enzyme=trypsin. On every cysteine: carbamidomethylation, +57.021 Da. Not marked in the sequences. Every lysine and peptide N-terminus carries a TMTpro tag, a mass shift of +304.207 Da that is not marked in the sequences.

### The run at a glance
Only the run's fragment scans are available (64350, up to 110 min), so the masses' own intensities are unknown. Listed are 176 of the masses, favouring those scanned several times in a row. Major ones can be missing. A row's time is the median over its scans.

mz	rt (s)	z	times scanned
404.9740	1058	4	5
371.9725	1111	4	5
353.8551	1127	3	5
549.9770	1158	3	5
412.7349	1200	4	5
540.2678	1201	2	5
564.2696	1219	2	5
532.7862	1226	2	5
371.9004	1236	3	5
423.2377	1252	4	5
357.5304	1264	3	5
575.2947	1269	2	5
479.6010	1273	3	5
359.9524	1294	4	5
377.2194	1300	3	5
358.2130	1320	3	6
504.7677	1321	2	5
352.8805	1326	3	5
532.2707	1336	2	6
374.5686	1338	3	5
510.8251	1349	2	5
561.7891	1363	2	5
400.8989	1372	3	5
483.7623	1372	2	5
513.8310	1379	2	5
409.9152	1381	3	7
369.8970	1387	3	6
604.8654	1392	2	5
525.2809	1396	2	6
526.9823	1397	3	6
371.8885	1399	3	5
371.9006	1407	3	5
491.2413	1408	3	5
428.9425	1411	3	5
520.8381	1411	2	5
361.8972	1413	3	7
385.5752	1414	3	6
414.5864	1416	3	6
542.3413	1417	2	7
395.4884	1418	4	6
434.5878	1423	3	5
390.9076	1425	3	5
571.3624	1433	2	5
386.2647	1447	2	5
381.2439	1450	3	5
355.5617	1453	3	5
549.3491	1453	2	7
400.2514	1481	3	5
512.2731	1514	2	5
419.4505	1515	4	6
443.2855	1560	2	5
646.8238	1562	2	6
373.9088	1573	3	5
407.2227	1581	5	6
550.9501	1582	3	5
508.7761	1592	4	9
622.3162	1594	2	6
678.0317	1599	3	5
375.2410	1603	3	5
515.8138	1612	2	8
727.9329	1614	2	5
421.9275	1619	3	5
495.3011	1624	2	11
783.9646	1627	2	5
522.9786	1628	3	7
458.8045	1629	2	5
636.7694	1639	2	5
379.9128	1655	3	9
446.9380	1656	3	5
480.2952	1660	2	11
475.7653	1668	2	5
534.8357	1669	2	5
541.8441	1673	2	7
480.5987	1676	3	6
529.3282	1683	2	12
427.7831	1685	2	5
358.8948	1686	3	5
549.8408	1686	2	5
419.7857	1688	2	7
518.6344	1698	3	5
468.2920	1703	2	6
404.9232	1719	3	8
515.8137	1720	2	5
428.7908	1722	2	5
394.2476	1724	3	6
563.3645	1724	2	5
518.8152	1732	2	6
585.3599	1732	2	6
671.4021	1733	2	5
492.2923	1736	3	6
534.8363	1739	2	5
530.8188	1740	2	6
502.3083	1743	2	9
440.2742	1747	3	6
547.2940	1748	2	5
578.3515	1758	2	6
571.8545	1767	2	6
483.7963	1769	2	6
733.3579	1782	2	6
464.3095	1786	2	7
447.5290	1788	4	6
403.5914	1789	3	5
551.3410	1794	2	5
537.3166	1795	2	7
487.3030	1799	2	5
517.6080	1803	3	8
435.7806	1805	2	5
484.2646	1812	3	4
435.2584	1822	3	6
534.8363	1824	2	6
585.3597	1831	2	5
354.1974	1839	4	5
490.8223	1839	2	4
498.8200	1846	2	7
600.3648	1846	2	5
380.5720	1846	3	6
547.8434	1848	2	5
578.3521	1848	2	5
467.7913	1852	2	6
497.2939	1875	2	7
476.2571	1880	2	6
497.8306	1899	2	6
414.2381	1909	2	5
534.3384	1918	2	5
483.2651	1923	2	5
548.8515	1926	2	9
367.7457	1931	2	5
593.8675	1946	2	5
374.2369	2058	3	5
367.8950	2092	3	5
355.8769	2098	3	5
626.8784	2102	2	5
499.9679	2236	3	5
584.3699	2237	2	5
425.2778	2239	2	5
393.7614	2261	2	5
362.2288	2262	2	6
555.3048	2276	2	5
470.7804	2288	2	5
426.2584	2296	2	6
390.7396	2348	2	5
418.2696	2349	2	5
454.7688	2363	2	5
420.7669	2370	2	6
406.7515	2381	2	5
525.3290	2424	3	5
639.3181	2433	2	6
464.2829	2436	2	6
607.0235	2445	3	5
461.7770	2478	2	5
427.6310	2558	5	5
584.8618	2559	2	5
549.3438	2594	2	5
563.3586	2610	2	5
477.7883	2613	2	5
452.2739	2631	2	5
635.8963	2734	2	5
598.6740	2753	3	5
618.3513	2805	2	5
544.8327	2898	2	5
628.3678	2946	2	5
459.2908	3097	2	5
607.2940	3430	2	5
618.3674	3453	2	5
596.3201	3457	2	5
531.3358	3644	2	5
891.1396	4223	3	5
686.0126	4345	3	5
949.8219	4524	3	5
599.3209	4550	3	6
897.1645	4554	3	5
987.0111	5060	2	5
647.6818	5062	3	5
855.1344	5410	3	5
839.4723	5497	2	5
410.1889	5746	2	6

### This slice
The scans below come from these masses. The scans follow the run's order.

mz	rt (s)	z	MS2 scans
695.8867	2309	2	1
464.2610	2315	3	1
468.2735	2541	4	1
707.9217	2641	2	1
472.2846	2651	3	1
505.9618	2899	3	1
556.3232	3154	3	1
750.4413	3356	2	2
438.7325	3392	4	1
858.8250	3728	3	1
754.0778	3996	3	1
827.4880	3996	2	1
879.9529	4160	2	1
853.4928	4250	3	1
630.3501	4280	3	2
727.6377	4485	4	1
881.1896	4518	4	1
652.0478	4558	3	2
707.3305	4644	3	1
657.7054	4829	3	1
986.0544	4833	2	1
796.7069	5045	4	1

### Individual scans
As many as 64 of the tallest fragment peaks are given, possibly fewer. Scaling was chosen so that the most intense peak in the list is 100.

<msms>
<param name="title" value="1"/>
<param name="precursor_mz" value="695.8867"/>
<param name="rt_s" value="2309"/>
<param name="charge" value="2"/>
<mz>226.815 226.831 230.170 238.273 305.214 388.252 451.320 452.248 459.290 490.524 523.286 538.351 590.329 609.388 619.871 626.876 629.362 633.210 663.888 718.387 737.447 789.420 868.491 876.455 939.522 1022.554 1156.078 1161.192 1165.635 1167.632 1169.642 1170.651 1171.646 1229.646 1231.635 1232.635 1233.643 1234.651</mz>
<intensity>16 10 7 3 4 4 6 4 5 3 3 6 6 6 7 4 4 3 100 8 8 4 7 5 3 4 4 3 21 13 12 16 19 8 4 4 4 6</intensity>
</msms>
Peak identities: 451.320 y1 +K; 538.351 y2 +S; 609.388 y3 +A; 737.447 y4 +Q; 868.491 y5 +M; 939.522 y6 +A; 452.248 b1 +M[+15.9949]; 523.286 b2 +A; 459.290 b2-CH4SO; 590.329 b3-CH4SO; 718.387 b4-CH4SO; 789.420 b5-CH4SO; 876.455 b6-CH4SO; 663.888 precursor-CH4SO++; 305.214 cleaved tag
Ranking:
- M[+15.9949]AMQASK 90%

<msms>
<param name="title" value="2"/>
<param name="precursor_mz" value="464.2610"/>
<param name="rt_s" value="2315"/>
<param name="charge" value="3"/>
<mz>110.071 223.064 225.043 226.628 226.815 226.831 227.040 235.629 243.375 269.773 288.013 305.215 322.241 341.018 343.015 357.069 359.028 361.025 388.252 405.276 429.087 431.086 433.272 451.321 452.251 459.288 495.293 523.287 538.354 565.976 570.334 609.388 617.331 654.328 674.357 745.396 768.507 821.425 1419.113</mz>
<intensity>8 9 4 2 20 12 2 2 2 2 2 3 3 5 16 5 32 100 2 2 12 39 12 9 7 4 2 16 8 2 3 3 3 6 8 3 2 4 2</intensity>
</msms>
The same neutral mass as scan 1, in a different charge state and at about the same time. Recurring here: scan 1's b1, b2, y1, y2 and y3.
Peak identities: 451.321 y1 +K; 538.354 y2 +S; 609.388 y3 +A; 452.251 b1 +M[+15.9949]; 523.287 b2 +A; 654.328 b3 +M; 459.288 b2-CH4SO; 495.293 a2; 305.215 cleaved tag
Ranking:
- M[+15.9949]AMQASK 90%

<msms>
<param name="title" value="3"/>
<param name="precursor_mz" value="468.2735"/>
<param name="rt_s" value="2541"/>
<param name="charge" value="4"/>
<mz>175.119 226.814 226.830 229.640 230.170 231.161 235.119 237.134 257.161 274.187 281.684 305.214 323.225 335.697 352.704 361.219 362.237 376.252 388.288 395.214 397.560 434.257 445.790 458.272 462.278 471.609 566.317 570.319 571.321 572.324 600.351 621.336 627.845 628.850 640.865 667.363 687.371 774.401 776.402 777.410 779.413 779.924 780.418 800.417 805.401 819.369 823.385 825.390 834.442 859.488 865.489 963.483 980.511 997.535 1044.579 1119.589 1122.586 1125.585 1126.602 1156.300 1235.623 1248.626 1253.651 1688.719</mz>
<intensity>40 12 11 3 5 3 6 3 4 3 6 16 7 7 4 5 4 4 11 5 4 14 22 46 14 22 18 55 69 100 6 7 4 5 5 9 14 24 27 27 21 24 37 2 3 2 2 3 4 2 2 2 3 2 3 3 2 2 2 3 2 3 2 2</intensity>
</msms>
Peak identities: 175.119 y1 +R; 274.187 y2 +V; 361.219 y3 +S; 458.272 y4 +P; 229.640 y4++; 445.790 y5++ +K; 640.865 y8++ +NFE; 231.161 b1++ +R; 352.704 b3++ +EN; 980.511 b5 +FE; 471.609 b6+++ +K; 257.161 y2-NH3; 687.371 b3-NH3; 834.442 b4-NH3; 963.483 b5-NH3; 305.214 cleaved tag
Ranking:
- RENFEKPSVR 99%

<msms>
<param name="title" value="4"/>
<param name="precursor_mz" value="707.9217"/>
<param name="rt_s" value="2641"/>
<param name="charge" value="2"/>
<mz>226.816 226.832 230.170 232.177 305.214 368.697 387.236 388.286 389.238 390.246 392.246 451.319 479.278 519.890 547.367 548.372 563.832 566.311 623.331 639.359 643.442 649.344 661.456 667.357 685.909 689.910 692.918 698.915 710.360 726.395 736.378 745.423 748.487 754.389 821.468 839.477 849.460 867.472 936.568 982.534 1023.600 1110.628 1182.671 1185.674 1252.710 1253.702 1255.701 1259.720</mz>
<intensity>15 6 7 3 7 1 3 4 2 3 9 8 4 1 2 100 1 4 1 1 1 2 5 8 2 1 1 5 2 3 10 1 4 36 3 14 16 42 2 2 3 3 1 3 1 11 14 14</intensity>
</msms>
Peak identities: 451.319 y1 +K; 548.372 y2 +P; 661.456 y3 +I; 748.487 y4 +S; 936.568 y6 +ST; 1023.600 y7 +S; 392.246 b1 +S; 479.278 b2 +S; 566.311 b3 +S; 667.357 b4 +T; 754.389 b5 +S; 867.472 b6 +I; 643.442 y3-H2O; 649.344 b4-H2O; 736.378 b5-H2O; 849.460 b6-H2O; 639.359 a4; 726.395 a5; 839.477 a6; 698.915 precursor-H2O++; 305.214 cleaved tag
Ranking:
- SSSTSIPK 99%

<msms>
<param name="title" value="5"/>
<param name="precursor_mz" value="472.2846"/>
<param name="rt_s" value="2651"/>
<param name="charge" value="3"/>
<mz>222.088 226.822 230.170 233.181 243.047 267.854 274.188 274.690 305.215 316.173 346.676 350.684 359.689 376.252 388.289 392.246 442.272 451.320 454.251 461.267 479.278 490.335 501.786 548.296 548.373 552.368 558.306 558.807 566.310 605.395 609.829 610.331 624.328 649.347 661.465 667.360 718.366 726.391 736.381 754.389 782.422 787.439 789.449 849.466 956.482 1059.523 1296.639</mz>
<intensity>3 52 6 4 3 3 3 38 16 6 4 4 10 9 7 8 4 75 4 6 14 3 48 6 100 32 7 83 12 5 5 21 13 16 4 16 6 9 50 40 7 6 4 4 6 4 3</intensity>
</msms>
The same neutral mass as scan 4, in a different charge state and at about the same time. Recurring here: that scan's b1, b2, b3, b4, b5, y1 and y2.
Peak identities: 451.320 y1 +K; 548.373 y2 +P; 274.690 y2++; 392.246 b1 +S; 479.278 b2 +S; 566.310 b3 +S; 667.360 b4 +T; 754.389 b5 +S; 461.267 b2-H2O; 548.296 b3-H2O; 649.347 b4-H2O; 736.381 b5-H2O; 849.466 b6-H2O; 726.391 a5; 305.215 cleaved tag
Ranking:
- SSSTSIPK 99%

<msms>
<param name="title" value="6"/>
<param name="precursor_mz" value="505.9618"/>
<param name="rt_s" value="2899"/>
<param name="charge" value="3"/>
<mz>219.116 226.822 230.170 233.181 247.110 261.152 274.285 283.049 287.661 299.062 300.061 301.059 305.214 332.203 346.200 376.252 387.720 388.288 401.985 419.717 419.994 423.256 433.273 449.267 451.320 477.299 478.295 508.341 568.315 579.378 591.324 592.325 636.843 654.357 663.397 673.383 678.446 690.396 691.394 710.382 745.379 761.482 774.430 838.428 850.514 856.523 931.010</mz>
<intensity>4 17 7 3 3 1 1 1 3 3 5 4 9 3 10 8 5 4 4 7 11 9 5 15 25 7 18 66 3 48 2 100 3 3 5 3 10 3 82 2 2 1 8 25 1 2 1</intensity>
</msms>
Peak identities: 451.320 y1 +K; 508.341 y2 +G; 579.378 y3 +A; 678.446 y4 +V; 376.252 b1 +A; 477.299 b2 +T; 592.325 b3 +D; 691.394 b4 +V; 838.428 b5 +M[+15.9949]; 761.482 y5-CH4SO; 673.383 b4-H2O; 774.430 b5-CH4SO; 663.397 a4; 219.116 int(VM[+15.9949]-CO); 247.110 int(VM[+15.9949]); 305.214 cleaved tag
Ranking:
- ATDVM[+15.9949]VAGK 99%

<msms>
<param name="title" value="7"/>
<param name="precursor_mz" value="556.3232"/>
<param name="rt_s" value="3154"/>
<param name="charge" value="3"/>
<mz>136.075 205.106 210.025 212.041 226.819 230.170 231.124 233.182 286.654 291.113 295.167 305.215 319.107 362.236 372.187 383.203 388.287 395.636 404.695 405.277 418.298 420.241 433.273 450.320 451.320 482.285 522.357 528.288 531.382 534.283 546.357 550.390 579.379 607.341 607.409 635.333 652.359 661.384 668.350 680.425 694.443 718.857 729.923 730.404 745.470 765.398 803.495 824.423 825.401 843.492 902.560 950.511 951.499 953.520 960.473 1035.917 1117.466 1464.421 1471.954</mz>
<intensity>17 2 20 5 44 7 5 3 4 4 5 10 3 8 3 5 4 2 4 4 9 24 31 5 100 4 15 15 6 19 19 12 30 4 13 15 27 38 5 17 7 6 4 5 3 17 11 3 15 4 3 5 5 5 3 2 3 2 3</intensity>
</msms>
Peak identities: 482.285 y4; 668.350 y6 +AD; 765.398 y7 +P; 383.203 y7++; 418.298 b1 +I; 531.382 b2 +I; 803.495 b5 +SQG; 902.560 b6 +V; 305.215 cleaved tag
Ranking:
- IISQGVPADAVHR 80%
- another sequence or form 20%

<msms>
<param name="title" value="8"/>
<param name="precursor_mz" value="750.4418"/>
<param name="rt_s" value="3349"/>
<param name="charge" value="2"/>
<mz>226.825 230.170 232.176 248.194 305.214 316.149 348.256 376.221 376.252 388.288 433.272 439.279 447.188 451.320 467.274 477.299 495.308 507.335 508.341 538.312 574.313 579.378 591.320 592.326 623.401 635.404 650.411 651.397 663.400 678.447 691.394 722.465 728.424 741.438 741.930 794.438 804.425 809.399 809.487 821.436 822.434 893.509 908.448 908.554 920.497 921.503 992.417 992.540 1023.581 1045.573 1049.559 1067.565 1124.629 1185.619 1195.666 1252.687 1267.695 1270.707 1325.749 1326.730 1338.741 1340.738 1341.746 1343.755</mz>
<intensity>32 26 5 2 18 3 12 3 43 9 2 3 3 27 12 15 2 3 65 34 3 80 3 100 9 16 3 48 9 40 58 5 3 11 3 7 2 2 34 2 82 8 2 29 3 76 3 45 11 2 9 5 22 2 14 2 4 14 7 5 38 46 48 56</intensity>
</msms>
Relative to scan 6, this peptide measures about 15.99 Da lighter. Recurring here: scan 6's b1, b2, b3, b4, y1, y2, y3 and y4. Moved by the same mass: scan 6's b5 to 822.434.
Peak identities: 451.320 y1 +K; 508.341 y2 +G; 579.378 y3 +A; 678.447 y4 +V; 809.487 y5 +M; 908.554 y6 +V; 1023.581 y7 +D; 1124.629 y8 +T; 376.252 b1 +A; 477.299 b2 +T; 592.326 b3 +D; 691.394 b4 +V; 822.434 b5 +M; 921.503 b6 +V; 992.540 b7 +A; 1049.559 b8 +G; 574.313 b3-H2O; 804.425 b5-H2O; 348.256 a1; 663.400 a4; 794.438 a5; 893.509 a6; 741.438 precursor-H2O++; 741.930 precursor-NH3++; 316.149 int(TDV); 447.188 int(TDVM); 305.214 cleaved tag
Ranking:
- ATDVMVAGK 99%

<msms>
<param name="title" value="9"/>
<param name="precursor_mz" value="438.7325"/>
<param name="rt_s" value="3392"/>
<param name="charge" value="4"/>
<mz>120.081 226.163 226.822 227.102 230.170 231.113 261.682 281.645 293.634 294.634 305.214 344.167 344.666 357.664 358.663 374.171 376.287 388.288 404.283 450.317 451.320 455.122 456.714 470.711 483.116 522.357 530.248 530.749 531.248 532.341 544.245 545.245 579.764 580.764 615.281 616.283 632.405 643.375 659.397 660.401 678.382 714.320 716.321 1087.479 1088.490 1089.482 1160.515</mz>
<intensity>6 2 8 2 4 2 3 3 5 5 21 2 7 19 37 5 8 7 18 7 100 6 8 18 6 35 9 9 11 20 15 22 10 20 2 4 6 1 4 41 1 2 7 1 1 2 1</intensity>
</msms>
Peak identities: nothing assigned
Ranking: unknown

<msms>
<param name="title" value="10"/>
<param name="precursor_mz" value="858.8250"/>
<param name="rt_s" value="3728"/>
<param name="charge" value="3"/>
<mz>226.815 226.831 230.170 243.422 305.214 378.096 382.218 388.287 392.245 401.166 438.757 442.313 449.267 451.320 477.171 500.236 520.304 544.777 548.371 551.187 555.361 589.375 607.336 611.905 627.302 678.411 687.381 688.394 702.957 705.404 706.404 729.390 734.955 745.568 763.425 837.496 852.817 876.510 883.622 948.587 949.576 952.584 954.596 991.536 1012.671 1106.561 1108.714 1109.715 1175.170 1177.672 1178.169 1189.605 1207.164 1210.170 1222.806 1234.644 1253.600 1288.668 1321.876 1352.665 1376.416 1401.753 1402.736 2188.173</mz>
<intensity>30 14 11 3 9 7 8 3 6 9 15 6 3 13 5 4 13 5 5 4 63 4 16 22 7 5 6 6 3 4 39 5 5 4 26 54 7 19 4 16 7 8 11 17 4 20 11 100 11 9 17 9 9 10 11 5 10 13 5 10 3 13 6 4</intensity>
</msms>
Peak identities: 451.320 y1 +K; 883.622 y2 +K; 442.313 y2++; 1012.671 y3 +E; 1109.715 y4 +P; 555.361 y4++; 1222.806 y5 +I; 611.905 y5++; 1321.876 y6 +V; 734.955 y7++ +M[+15.9949]; 392.245 b1 +S; 449.267 b2 +G; 520.304 b3 +A; 607.336 b4 +S; 706.404 b5 +V; 763.425 b6 +G; 876.510 b7 +I; 991.536 b8 +D; 1106.561 b9 +D; 1253.600 b10 +M[+15.9949]; 1352.665 b11 +V; 702.957 y7-CH4SO++; 688.394 b5-H2O; 1189.605 b10-CH4SO; 1288.668 b11-CH4SO; 1401.753 b12-CH4SO; 678.411 a5; 837.496 precursor-CH4SO+++; 852.817 precursor-H2O+++; 378.096 int(DDM[+15.9949]); 401.166 int(GIDD); 305.214 cleaved tag
Ranking:
- SGASVGIDDM[+15.9949]VIPEKK 99%

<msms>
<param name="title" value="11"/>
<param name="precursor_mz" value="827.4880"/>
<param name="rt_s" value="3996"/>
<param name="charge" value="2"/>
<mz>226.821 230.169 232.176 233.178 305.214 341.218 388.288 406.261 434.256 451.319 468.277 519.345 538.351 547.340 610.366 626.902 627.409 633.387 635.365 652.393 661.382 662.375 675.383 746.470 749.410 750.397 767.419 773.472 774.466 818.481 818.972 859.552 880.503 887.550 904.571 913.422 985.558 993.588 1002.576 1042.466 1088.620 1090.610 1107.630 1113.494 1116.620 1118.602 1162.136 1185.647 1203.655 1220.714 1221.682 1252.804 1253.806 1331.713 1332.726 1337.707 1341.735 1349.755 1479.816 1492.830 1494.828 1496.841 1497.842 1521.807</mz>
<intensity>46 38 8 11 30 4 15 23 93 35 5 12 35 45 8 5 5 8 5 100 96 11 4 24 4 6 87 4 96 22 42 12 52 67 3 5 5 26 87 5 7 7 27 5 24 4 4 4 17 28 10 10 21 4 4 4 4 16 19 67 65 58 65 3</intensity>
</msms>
Peak identities: 451.319 y1 +K; 538.351 y2 +S; 652.393 y3 +N; 767.419 y4 +D; 880.503 y5 +I; 993.588 y6 +L; 1107.630 y7 +N; 1220.714 y8 +L; 434.256 b1 +E; 547.340 b2 +L; 661.382 b3 +N; 774.466 b4 +L; 887.550 b5 +I; 1002.576 b6 +D; 1116.620 b7 +N; 1203.655 b8 +S; 635.365 y3-NH3; 749.410 y4-H2O; 750.397 y4-NH3; 1090.610 y7-NH3; 985.558 b6-NH3; 1185.647 b8-H2O; 406.261 a1; 519.345 a2; 633.387 a3; 746.470 a4; 859.552 a5; 1088.620 a7; 818.481 precursor-H2O++; 818.972 precursor-NH3++; 341.218 int(LNL); 305.214 cleaved tag
Ranking:
- ELNLIDNSK 99%
Another precursor seems to contribute: YNDTDEAIPLKPIQPR [z=3] - 610.366 y5; 913.422 b5; 1042.466 b6; 1113.494 b7; 1252.804 y8

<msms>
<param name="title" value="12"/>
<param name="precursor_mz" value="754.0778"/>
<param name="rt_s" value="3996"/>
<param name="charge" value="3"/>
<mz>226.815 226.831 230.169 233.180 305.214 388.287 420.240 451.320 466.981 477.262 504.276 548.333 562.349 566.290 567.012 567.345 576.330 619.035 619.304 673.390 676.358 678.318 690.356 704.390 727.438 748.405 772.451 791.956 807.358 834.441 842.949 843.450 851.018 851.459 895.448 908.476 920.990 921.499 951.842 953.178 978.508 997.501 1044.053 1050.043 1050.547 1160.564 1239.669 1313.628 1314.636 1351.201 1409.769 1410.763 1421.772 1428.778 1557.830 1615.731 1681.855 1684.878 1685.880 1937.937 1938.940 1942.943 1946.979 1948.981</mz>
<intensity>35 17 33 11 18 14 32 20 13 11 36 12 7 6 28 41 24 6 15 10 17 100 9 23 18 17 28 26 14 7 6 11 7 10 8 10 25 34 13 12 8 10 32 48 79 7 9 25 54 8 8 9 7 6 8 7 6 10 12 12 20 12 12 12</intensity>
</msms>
Peak identities: 678.318 y6; 807.358 y7 +E; 1239.669 y8 +K; 1409.769 y10 +GL; 1684.878 y12 +QF; 842.949 y12++; 920.990 y14++ +GV; 420.240 b1 +D; 477.262 b2 +G; 576.330 b3 +V; 704.390 b4 +Q; 851.459 b5 +F; 908.476 b6 +G; 727.438 b8++ +LK; 791.956 b9++ +E; 834.441 b5-NH3; 548.333 a3; 748.405 precursor-NH3+++; 305.214 cleaved tag; 843.450 y12++ isotope; 921.499 y14++ isotope; 1410.763 y10 isotope; 1685.880 y12 isotope
Ranking:
- DGVQFGLKEPGSFDR 99%

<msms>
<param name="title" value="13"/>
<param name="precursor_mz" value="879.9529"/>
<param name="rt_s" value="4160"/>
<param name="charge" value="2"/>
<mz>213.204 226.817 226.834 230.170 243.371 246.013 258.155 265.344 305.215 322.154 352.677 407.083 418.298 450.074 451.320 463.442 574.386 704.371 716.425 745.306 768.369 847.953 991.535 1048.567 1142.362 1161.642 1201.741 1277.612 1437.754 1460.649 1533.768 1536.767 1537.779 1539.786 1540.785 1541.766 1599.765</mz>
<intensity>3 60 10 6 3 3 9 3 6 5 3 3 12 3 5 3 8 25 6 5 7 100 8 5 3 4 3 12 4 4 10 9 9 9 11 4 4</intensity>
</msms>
Peak identities: 322.154 y2 +M[+15.9949]R; 768.369 y6; 418.298 b1 +L; 574.386 b3 +GV; 991.535 b7; 1048.567 b8 +G; 1161.642 b9 +L; 1437.754 b11 +FE; 258.155 y2-CH4SO; 704.371 y6-CH4SO; 1277.612 y12-CH4SO; 847.953 precursor-CH4SO++; 305.215 cleaved tag
Ranking:
- LGVSNTDGLFEM[+15.9949]R 90%

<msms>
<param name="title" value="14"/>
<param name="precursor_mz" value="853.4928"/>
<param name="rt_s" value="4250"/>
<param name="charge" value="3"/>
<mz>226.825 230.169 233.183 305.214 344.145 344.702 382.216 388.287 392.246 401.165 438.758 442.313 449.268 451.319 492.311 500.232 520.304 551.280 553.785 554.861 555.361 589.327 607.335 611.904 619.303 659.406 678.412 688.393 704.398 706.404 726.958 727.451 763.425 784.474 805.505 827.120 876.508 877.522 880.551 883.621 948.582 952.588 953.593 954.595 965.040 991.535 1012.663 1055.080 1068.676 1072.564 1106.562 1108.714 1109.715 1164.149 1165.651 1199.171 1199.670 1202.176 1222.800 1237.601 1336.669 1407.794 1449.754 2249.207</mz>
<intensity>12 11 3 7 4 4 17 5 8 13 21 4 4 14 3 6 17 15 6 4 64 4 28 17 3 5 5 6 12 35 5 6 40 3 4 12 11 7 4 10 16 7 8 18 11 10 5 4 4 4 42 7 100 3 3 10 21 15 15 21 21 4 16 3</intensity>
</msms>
Relative to scan 10, this peptide measures about 16.00 Da lighter. The peaks in common include scan 10's y1, y2, y2++, y3, y4, y4++, y5 and y5++. Shifted by that mass, divided by the ion's charge: scan 10's b10 to 1237.601, b11 to 1336.669, y7++ to 726.958.
Peak identities: 451.319 y1 +K; 883.621 y2 +K; 442.313 y2++; 1012.663 y3 +E; 1109.715 y4 +P; 555.361 y4++; 1222.800 y5 +I; 611.904 y5++; 726.958 y7++ +MV; 784.474 y8++ +D; 392.246 b1 +S; 449.268 b2 +G; 520.304 b3 +A; 607.335 b4 +S; 706.404 b5 +V; 763.425 b6 +G; 876.508 b7 +I; 991.535 b8 +D; 1106.562 b9 +D; 1237.601 b10 +M; 1336.669 b11 +V; 1449.754 b12 +I; 589.327 b4-H2O; 688.393 b5-H2O; 492.311 a3; 678.412 a5; 344.145 int(IDD); 401.165 int(GIDD); 659.406 int(PEK); 305.214 cleaved tag
Ranking:
- SGASVGIDDMVIPEKK 99%

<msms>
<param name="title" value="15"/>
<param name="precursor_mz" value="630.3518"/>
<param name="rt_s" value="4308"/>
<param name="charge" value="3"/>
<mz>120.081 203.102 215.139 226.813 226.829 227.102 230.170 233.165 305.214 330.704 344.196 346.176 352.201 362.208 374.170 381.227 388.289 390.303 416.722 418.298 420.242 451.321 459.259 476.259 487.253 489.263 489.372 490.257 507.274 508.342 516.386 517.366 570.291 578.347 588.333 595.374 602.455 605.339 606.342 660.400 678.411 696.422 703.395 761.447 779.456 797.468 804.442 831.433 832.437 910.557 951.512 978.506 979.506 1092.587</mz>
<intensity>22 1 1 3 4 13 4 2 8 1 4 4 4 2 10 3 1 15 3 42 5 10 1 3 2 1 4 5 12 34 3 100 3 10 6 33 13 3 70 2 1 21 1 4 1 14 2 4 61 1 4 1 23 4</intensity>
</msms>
Peak identities: 451.321 y1 +K; 508.342 y2 +G; 595.374 y3 +S; 696.422 y4 +T; 797.468 y5 +T; 910.557 y6 +L; 420.242 b1 +D; 507.274 b2 +S; 606.342 b3 +V; 703.395 b4 +P; 832.437 b5 +E; 979.506 b6 +F; 1092.587 b7 +L; 678.411 y4-H2O; 779.456 y5-H2O; 489.263 b2-H2O; 588.333 b3-H2O; 578.347 a3; 804.442 a5; 951.512 a6; 203.102 int(TT); 215.139 int(LT); 227.102 int(PE); 344.196 int(FLT-H2O); 362.208 int(FLT); 374.170 int(PEF); 487.253 int(PEFL); 120.081 immonium F; 305.214 cleaved tag
Ranking:
- DSVPEFLTTSGK 90%

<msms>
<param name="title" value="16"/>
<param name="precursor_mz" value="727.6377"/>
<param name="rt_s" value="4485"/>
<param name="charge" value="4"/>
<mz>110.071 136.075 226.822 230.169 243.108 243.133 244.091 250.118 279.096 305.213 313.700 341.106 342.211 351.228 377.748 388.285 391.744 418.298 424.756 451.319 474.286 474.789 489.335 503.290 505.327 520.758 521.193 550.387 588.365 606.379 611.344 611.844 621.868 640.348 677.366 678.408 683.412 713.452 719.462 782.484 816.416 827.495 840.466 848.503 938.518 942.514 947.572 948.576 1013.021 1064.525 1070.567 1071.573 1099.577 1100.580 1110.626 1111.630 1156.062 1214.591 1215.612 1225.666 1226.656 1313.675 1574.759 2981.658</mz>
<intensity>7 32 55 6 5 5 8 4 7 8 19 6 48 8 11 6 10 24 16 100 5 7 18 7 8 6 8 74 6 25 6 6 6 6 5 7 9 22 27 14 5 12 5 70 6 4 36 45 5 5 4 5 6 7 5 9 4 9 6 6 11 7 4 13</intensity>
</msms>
Peak identities: 503.290 y5; 640.348 y6 +H; 243.133 y7+++ +S; 840.466 y8 +L; 1099.577 y11 +GTT; 1214.591 y12 +D; 1313.675 y13 +V; 418.298 b1 +I; 489.335 b2 +A; 313.700 b3++ +H; 683.412 b4 +G; 342.211 b4++; 782.484 b5 +V; 391.744 b5++; 611.344 b10++; 244.091 int(GGE); 110.071 immonium H; 305.213 cleaved tag; 611.844 b10++ isotope; 1100.580 y11 isotope
Ranking:
- IAHGVPVGGELEMVDGTTLSHSLAGR 99%
Another precursor seems to contribute: ISTIEVYDQNYVK [z=3] - 451.319 y1; 505.327 b2; 550.387 y2; 606.379 b3; 713.452 y3; 719.462 b4; 827.495 y4; 848.503 b5; 947.572 b6; 1110.626 b7; 1225.666 b8

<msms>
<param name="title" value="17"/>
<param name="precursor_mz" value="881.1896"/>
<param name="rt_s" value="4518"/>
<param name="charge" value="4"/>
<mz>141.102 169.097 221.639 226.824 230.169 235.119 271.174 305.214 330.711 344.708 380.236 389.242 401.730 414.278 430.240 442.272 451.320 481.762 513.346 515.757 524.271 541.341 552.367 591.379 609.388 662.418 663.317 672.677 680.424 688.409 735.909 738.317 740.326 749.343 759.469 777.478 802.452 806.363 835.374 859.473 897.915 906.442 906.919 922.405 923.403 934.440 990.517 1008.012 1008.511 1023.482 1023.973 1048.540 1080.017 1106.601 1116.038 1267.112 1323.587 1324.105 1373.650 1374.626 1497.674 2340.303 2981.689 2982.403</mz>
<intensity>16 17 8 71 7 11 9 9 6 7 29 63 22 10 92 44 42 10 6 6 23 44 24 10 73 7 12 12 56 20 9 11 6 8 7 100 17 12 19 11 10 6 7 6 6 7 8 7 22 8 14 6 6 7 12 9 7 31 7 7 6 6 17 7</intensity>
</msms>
Peak identities: 451.320 y1 +K; 552.367 y2 +T; 609.388 y3 +G; 680.424 y4 +A; 777.478 y5 +P; 389.242 y5++; 1106.601 y8 +DDV; 442.272 b1 +H; 221.639 b1++; 541.341 b2 +V; 271.174 b2++; 688.409 b3 +F; 344.708 b3++; 802.452 b4 +N; 401.730 b4++; 859.473 b5 +G; 430.240 b5++; 990.517 b6 +M; 524.271 b7++ +G; 663.317 b9++ +YD; 1497.674 b11 +GD; 749.343 b11++; 806.363 b12++ +N; 1023.482 b16++; 1080.017 b17++ +L; 591.379 y3-H2O; 662.418 y4-H2O; 759.469 y5-H2O; 380.236 y5-H2O++; 515.757 b7-NH3++; 897.915 b14-NH3++; 414.278 a1; 513.346 a2; 141.102 int(PA-CO); 169.097 int(PA); 235.119 int(PH); 305.214 cleaved tag
Ranking:
- HVFNGMGYDGDNISPHLAWDDVPAGTK 99%

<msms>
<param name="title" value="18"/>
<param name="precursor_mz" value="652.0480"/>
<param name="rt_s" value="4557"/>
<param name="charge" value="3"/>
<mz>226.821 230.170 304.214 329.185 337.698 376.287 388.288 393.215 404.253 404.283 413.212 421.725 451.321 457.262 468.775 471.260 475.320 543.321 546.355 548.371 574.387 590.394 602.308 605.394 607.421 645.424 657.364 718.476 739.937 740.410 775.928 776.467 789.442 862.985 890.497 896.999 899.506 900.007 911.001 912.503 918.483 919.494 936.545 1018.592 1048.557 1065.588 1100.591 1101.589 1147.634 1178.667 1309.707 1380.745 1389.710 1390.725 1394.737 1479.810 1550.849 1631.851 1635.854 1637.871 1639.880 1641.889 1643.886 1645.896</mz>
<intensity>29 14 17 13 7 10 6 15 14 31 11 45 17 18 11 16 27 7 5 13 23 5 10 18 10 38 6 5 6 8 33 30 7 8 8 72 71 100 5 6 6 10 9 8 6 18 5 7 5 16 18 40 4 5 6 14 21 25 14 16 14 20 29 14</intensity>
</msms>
Peak identities: 607.421 y2 +KR; 304.214 y2++; 404.253 y4++ +AE; 936.545 y5 +E; 468.775 y5++; 1065.588 y6 +E; 1178.667 y7 +I; 1309.707 y8 +M; 1380.745 y9 +A; 1479.810 y10 +V; 740.410 y10++; 1550.849 y11 +A; 775.928 y11++; 404.283 b1 +V; 475.320 b2 +A; 574.387 b3 +V; 645.424 b4 +A; 776.467 b5 +M; 1018.592 b7 +IE; 1147.634 b8 +E; 590.394 y2-NH3; 1048.557 y6-NH3; 376.287 a1
Ranking:
- VAVAMIEEAEKR 99%

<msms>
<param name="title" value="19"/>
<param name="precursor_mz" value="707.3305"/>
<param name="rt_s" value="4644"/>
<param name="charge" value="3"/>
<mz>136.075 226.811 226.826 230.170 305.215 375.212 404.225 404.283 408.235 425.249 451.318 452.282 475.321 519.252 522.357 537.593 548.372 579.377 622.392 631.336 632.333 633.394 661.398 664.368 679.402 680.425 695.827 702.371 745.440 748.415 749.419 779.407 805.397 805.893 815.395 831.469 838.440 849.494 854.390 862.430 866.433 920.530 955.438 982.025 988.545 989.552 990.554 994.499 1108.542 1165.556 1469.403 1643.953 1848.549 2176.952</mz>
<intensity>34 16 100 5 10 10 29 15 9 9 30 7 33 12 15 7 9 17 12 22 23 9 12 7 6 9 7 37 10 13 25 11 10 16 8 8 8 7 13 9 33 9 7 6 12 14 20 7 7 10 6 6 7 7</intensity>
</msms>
Peak identities: nothing assigned
Ranking: none found

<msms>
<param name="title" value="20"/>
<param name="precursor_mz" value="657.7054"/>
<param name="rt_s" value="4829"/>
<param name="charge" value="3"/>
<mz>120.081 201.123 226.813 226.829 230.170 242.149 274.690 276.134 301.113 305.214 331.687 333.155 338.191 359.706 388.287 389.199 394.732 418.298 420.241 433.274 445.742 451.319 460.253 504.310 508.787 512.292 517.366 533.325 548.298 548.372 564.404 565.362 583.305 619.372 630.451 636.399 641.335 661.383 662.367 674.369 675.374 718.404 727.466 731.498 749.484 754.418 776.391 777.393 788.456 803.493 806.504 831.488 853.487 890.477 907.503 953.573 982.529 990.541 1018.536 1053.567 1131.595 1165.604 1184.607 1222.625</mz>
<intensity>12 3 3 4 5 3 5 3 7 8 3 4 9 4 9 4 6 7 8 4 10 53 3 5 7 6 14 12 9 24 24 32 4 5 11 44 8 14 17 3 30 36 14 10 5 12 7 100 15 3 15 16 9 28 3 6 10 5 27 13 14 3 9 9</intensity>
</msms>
Peak identities: 451.319 y1 +K; 565.362 y2 +N; 636.399 y3 +A; 749.484 y4 +I; 806.504 y5 +G; 953.573 y6 +F; 420.241 b1 +D; 533.325 b2 +L; 662.367 b3 +E; 777.393 b4 +D; 890.477 b5 +L; 1018.536 b6 +Q; 1165.604 b7 +F; 1222.625 b8 +G; 619.372 y3-NH3; 242.149 int(LQ); 276.134 int(QF); 333.155 int(QFG); 120.081 immonium F; 305.214 cleaved tag
Ranking:
- DLEDLQFGIANK 99%
Another precursor seems to contribute: GAANGLMAEVLESHIR [z=3] - 433.274 b2; 504.310 b3; 512.292 y4; 641.335 y5; 675.374 b5; 754.418 y6; 788.456 b6; 853.487 y7; 982.529 y8; 990.541 b8; 1053.567 y9; 1184.607 y10

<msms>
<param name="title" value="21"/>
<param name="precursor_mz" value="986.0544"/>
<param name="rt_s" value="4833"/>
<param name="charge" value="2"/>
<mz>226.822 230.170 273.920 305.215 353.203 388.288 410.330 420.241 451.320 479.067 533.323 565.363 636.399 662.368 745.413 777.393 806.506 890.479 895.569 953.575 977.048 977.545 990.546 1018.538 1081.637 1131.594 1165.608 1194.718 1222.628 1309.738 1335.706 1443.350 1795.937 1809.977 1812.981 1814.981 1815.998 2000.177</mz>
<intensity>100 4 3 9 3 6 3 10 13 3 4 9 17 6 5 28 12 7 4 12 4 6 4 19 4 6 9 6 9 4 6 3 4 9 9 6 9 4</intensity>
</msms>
Same neutral mass as scan 20, in a different charge state and at about the same time. The peaks in common include that scan's b6, b7, b8, y1, y2, y3, y5 and y6.
Peak identities: 451.320 y1 +K; 565.363 y2 +N; 636.399 y3 +A; 806.506 y5 +GI; 953.575 y6 +F; 1081.637 y7 +Q; 1194.718 y8 +L; 1309.738 y9 +D; 420.241 b1 +D; 533.323 b2 +L; 662.368 b3 +E; 777.393 b4 +D; 890.479 b5 +L; 1018.538 b6 +Q; 1165.608 b7 +F; 1222.628 b8 +G; 1335.706 b9 +I; 990.546 a6; 977.048 precursor-H2O++; 977.545 precursor-NH3++; 305.215 cleaved tag
Ranking:
- DLEDLQFGIANK 99%

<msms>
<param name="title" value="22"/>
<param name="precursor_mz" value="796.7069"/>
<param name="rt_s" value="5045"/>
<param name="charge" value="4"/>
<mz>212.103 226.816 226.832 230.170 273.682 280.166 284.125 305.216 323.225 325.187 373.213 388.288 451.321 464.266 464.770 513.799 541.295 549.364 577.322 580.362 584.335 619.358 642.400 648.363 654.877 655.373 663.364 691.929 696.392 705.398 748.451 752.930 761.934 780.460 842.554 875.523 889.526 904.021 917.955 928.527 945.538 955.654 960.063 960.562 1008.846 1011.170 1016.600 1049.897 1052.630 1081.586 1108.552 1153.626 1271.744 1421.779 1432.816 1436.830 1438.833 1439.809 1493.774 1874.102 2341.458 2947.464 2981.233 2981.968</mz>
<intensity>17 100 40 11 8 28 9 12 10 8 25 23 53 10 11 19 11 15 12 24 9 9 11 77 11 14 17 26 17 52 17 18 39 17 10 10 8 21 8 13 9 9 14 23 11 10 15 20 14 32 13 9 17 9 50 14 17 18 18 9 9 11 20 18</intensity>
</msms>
Peak identities: 451.321 y1 +K; 580.362 y2 +E; 1081.586 y7; 541.295 y7++; 577.322 b4; 648.363 b5 +A; 945.538 b8 +PLS; 960.063 b14++; 1016.600 b15++ +L; 780.460 y4-H2O; 284.125 int(PGE); 663.364 int(DDK); 305.216 cleaved tag; 960.562 b14++ isotope
Ranking:
- ASGGAPLSVVDDKILAPGEAFEK 90%

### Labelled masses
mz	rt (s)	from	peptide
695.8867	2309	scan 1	M[+15.9949]AMQASK
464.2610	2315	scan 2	M[+15.9949]AMQASK
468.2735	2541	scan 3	RENFEKPSVR
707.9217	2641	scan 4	SSSTSIPK
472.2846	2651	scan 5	SSSTSIPK
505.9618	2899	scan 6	ATDVM[+15.9949]VAGK
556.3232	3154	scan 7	IISQGVPADAVHR (uncertain)
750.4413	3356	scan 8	ATDVMVAGK
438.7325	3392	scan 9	unknown
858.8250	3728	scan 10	SGASVGIDDM[+15.9949]VIPEKK
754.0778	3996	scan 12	DGVQFGLKEPGSFDR
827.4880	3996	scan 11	ELNLIDNSK
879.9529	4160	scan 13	LGVSNTDGLFEM[+15.9949]R
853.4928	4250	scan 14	SGASVGIDDMVIPEKK
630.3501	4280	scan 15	DSVPEFLTTSGK
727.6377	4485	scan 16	IAHGVPVGGELEMVDGTTLSHSLAGR
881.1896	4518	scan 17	HVFNGMGYDGDNISPHLAWDDVPAGTK
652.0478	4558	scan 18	VAVAMIEEAEKR
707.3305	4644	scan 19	unknown
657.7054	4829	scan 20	DLEDLQFGIANK
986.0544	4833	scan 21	DLEDLQFGIANK
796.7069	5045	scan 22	ASGGAPLSVVDDKILAPGEAFEK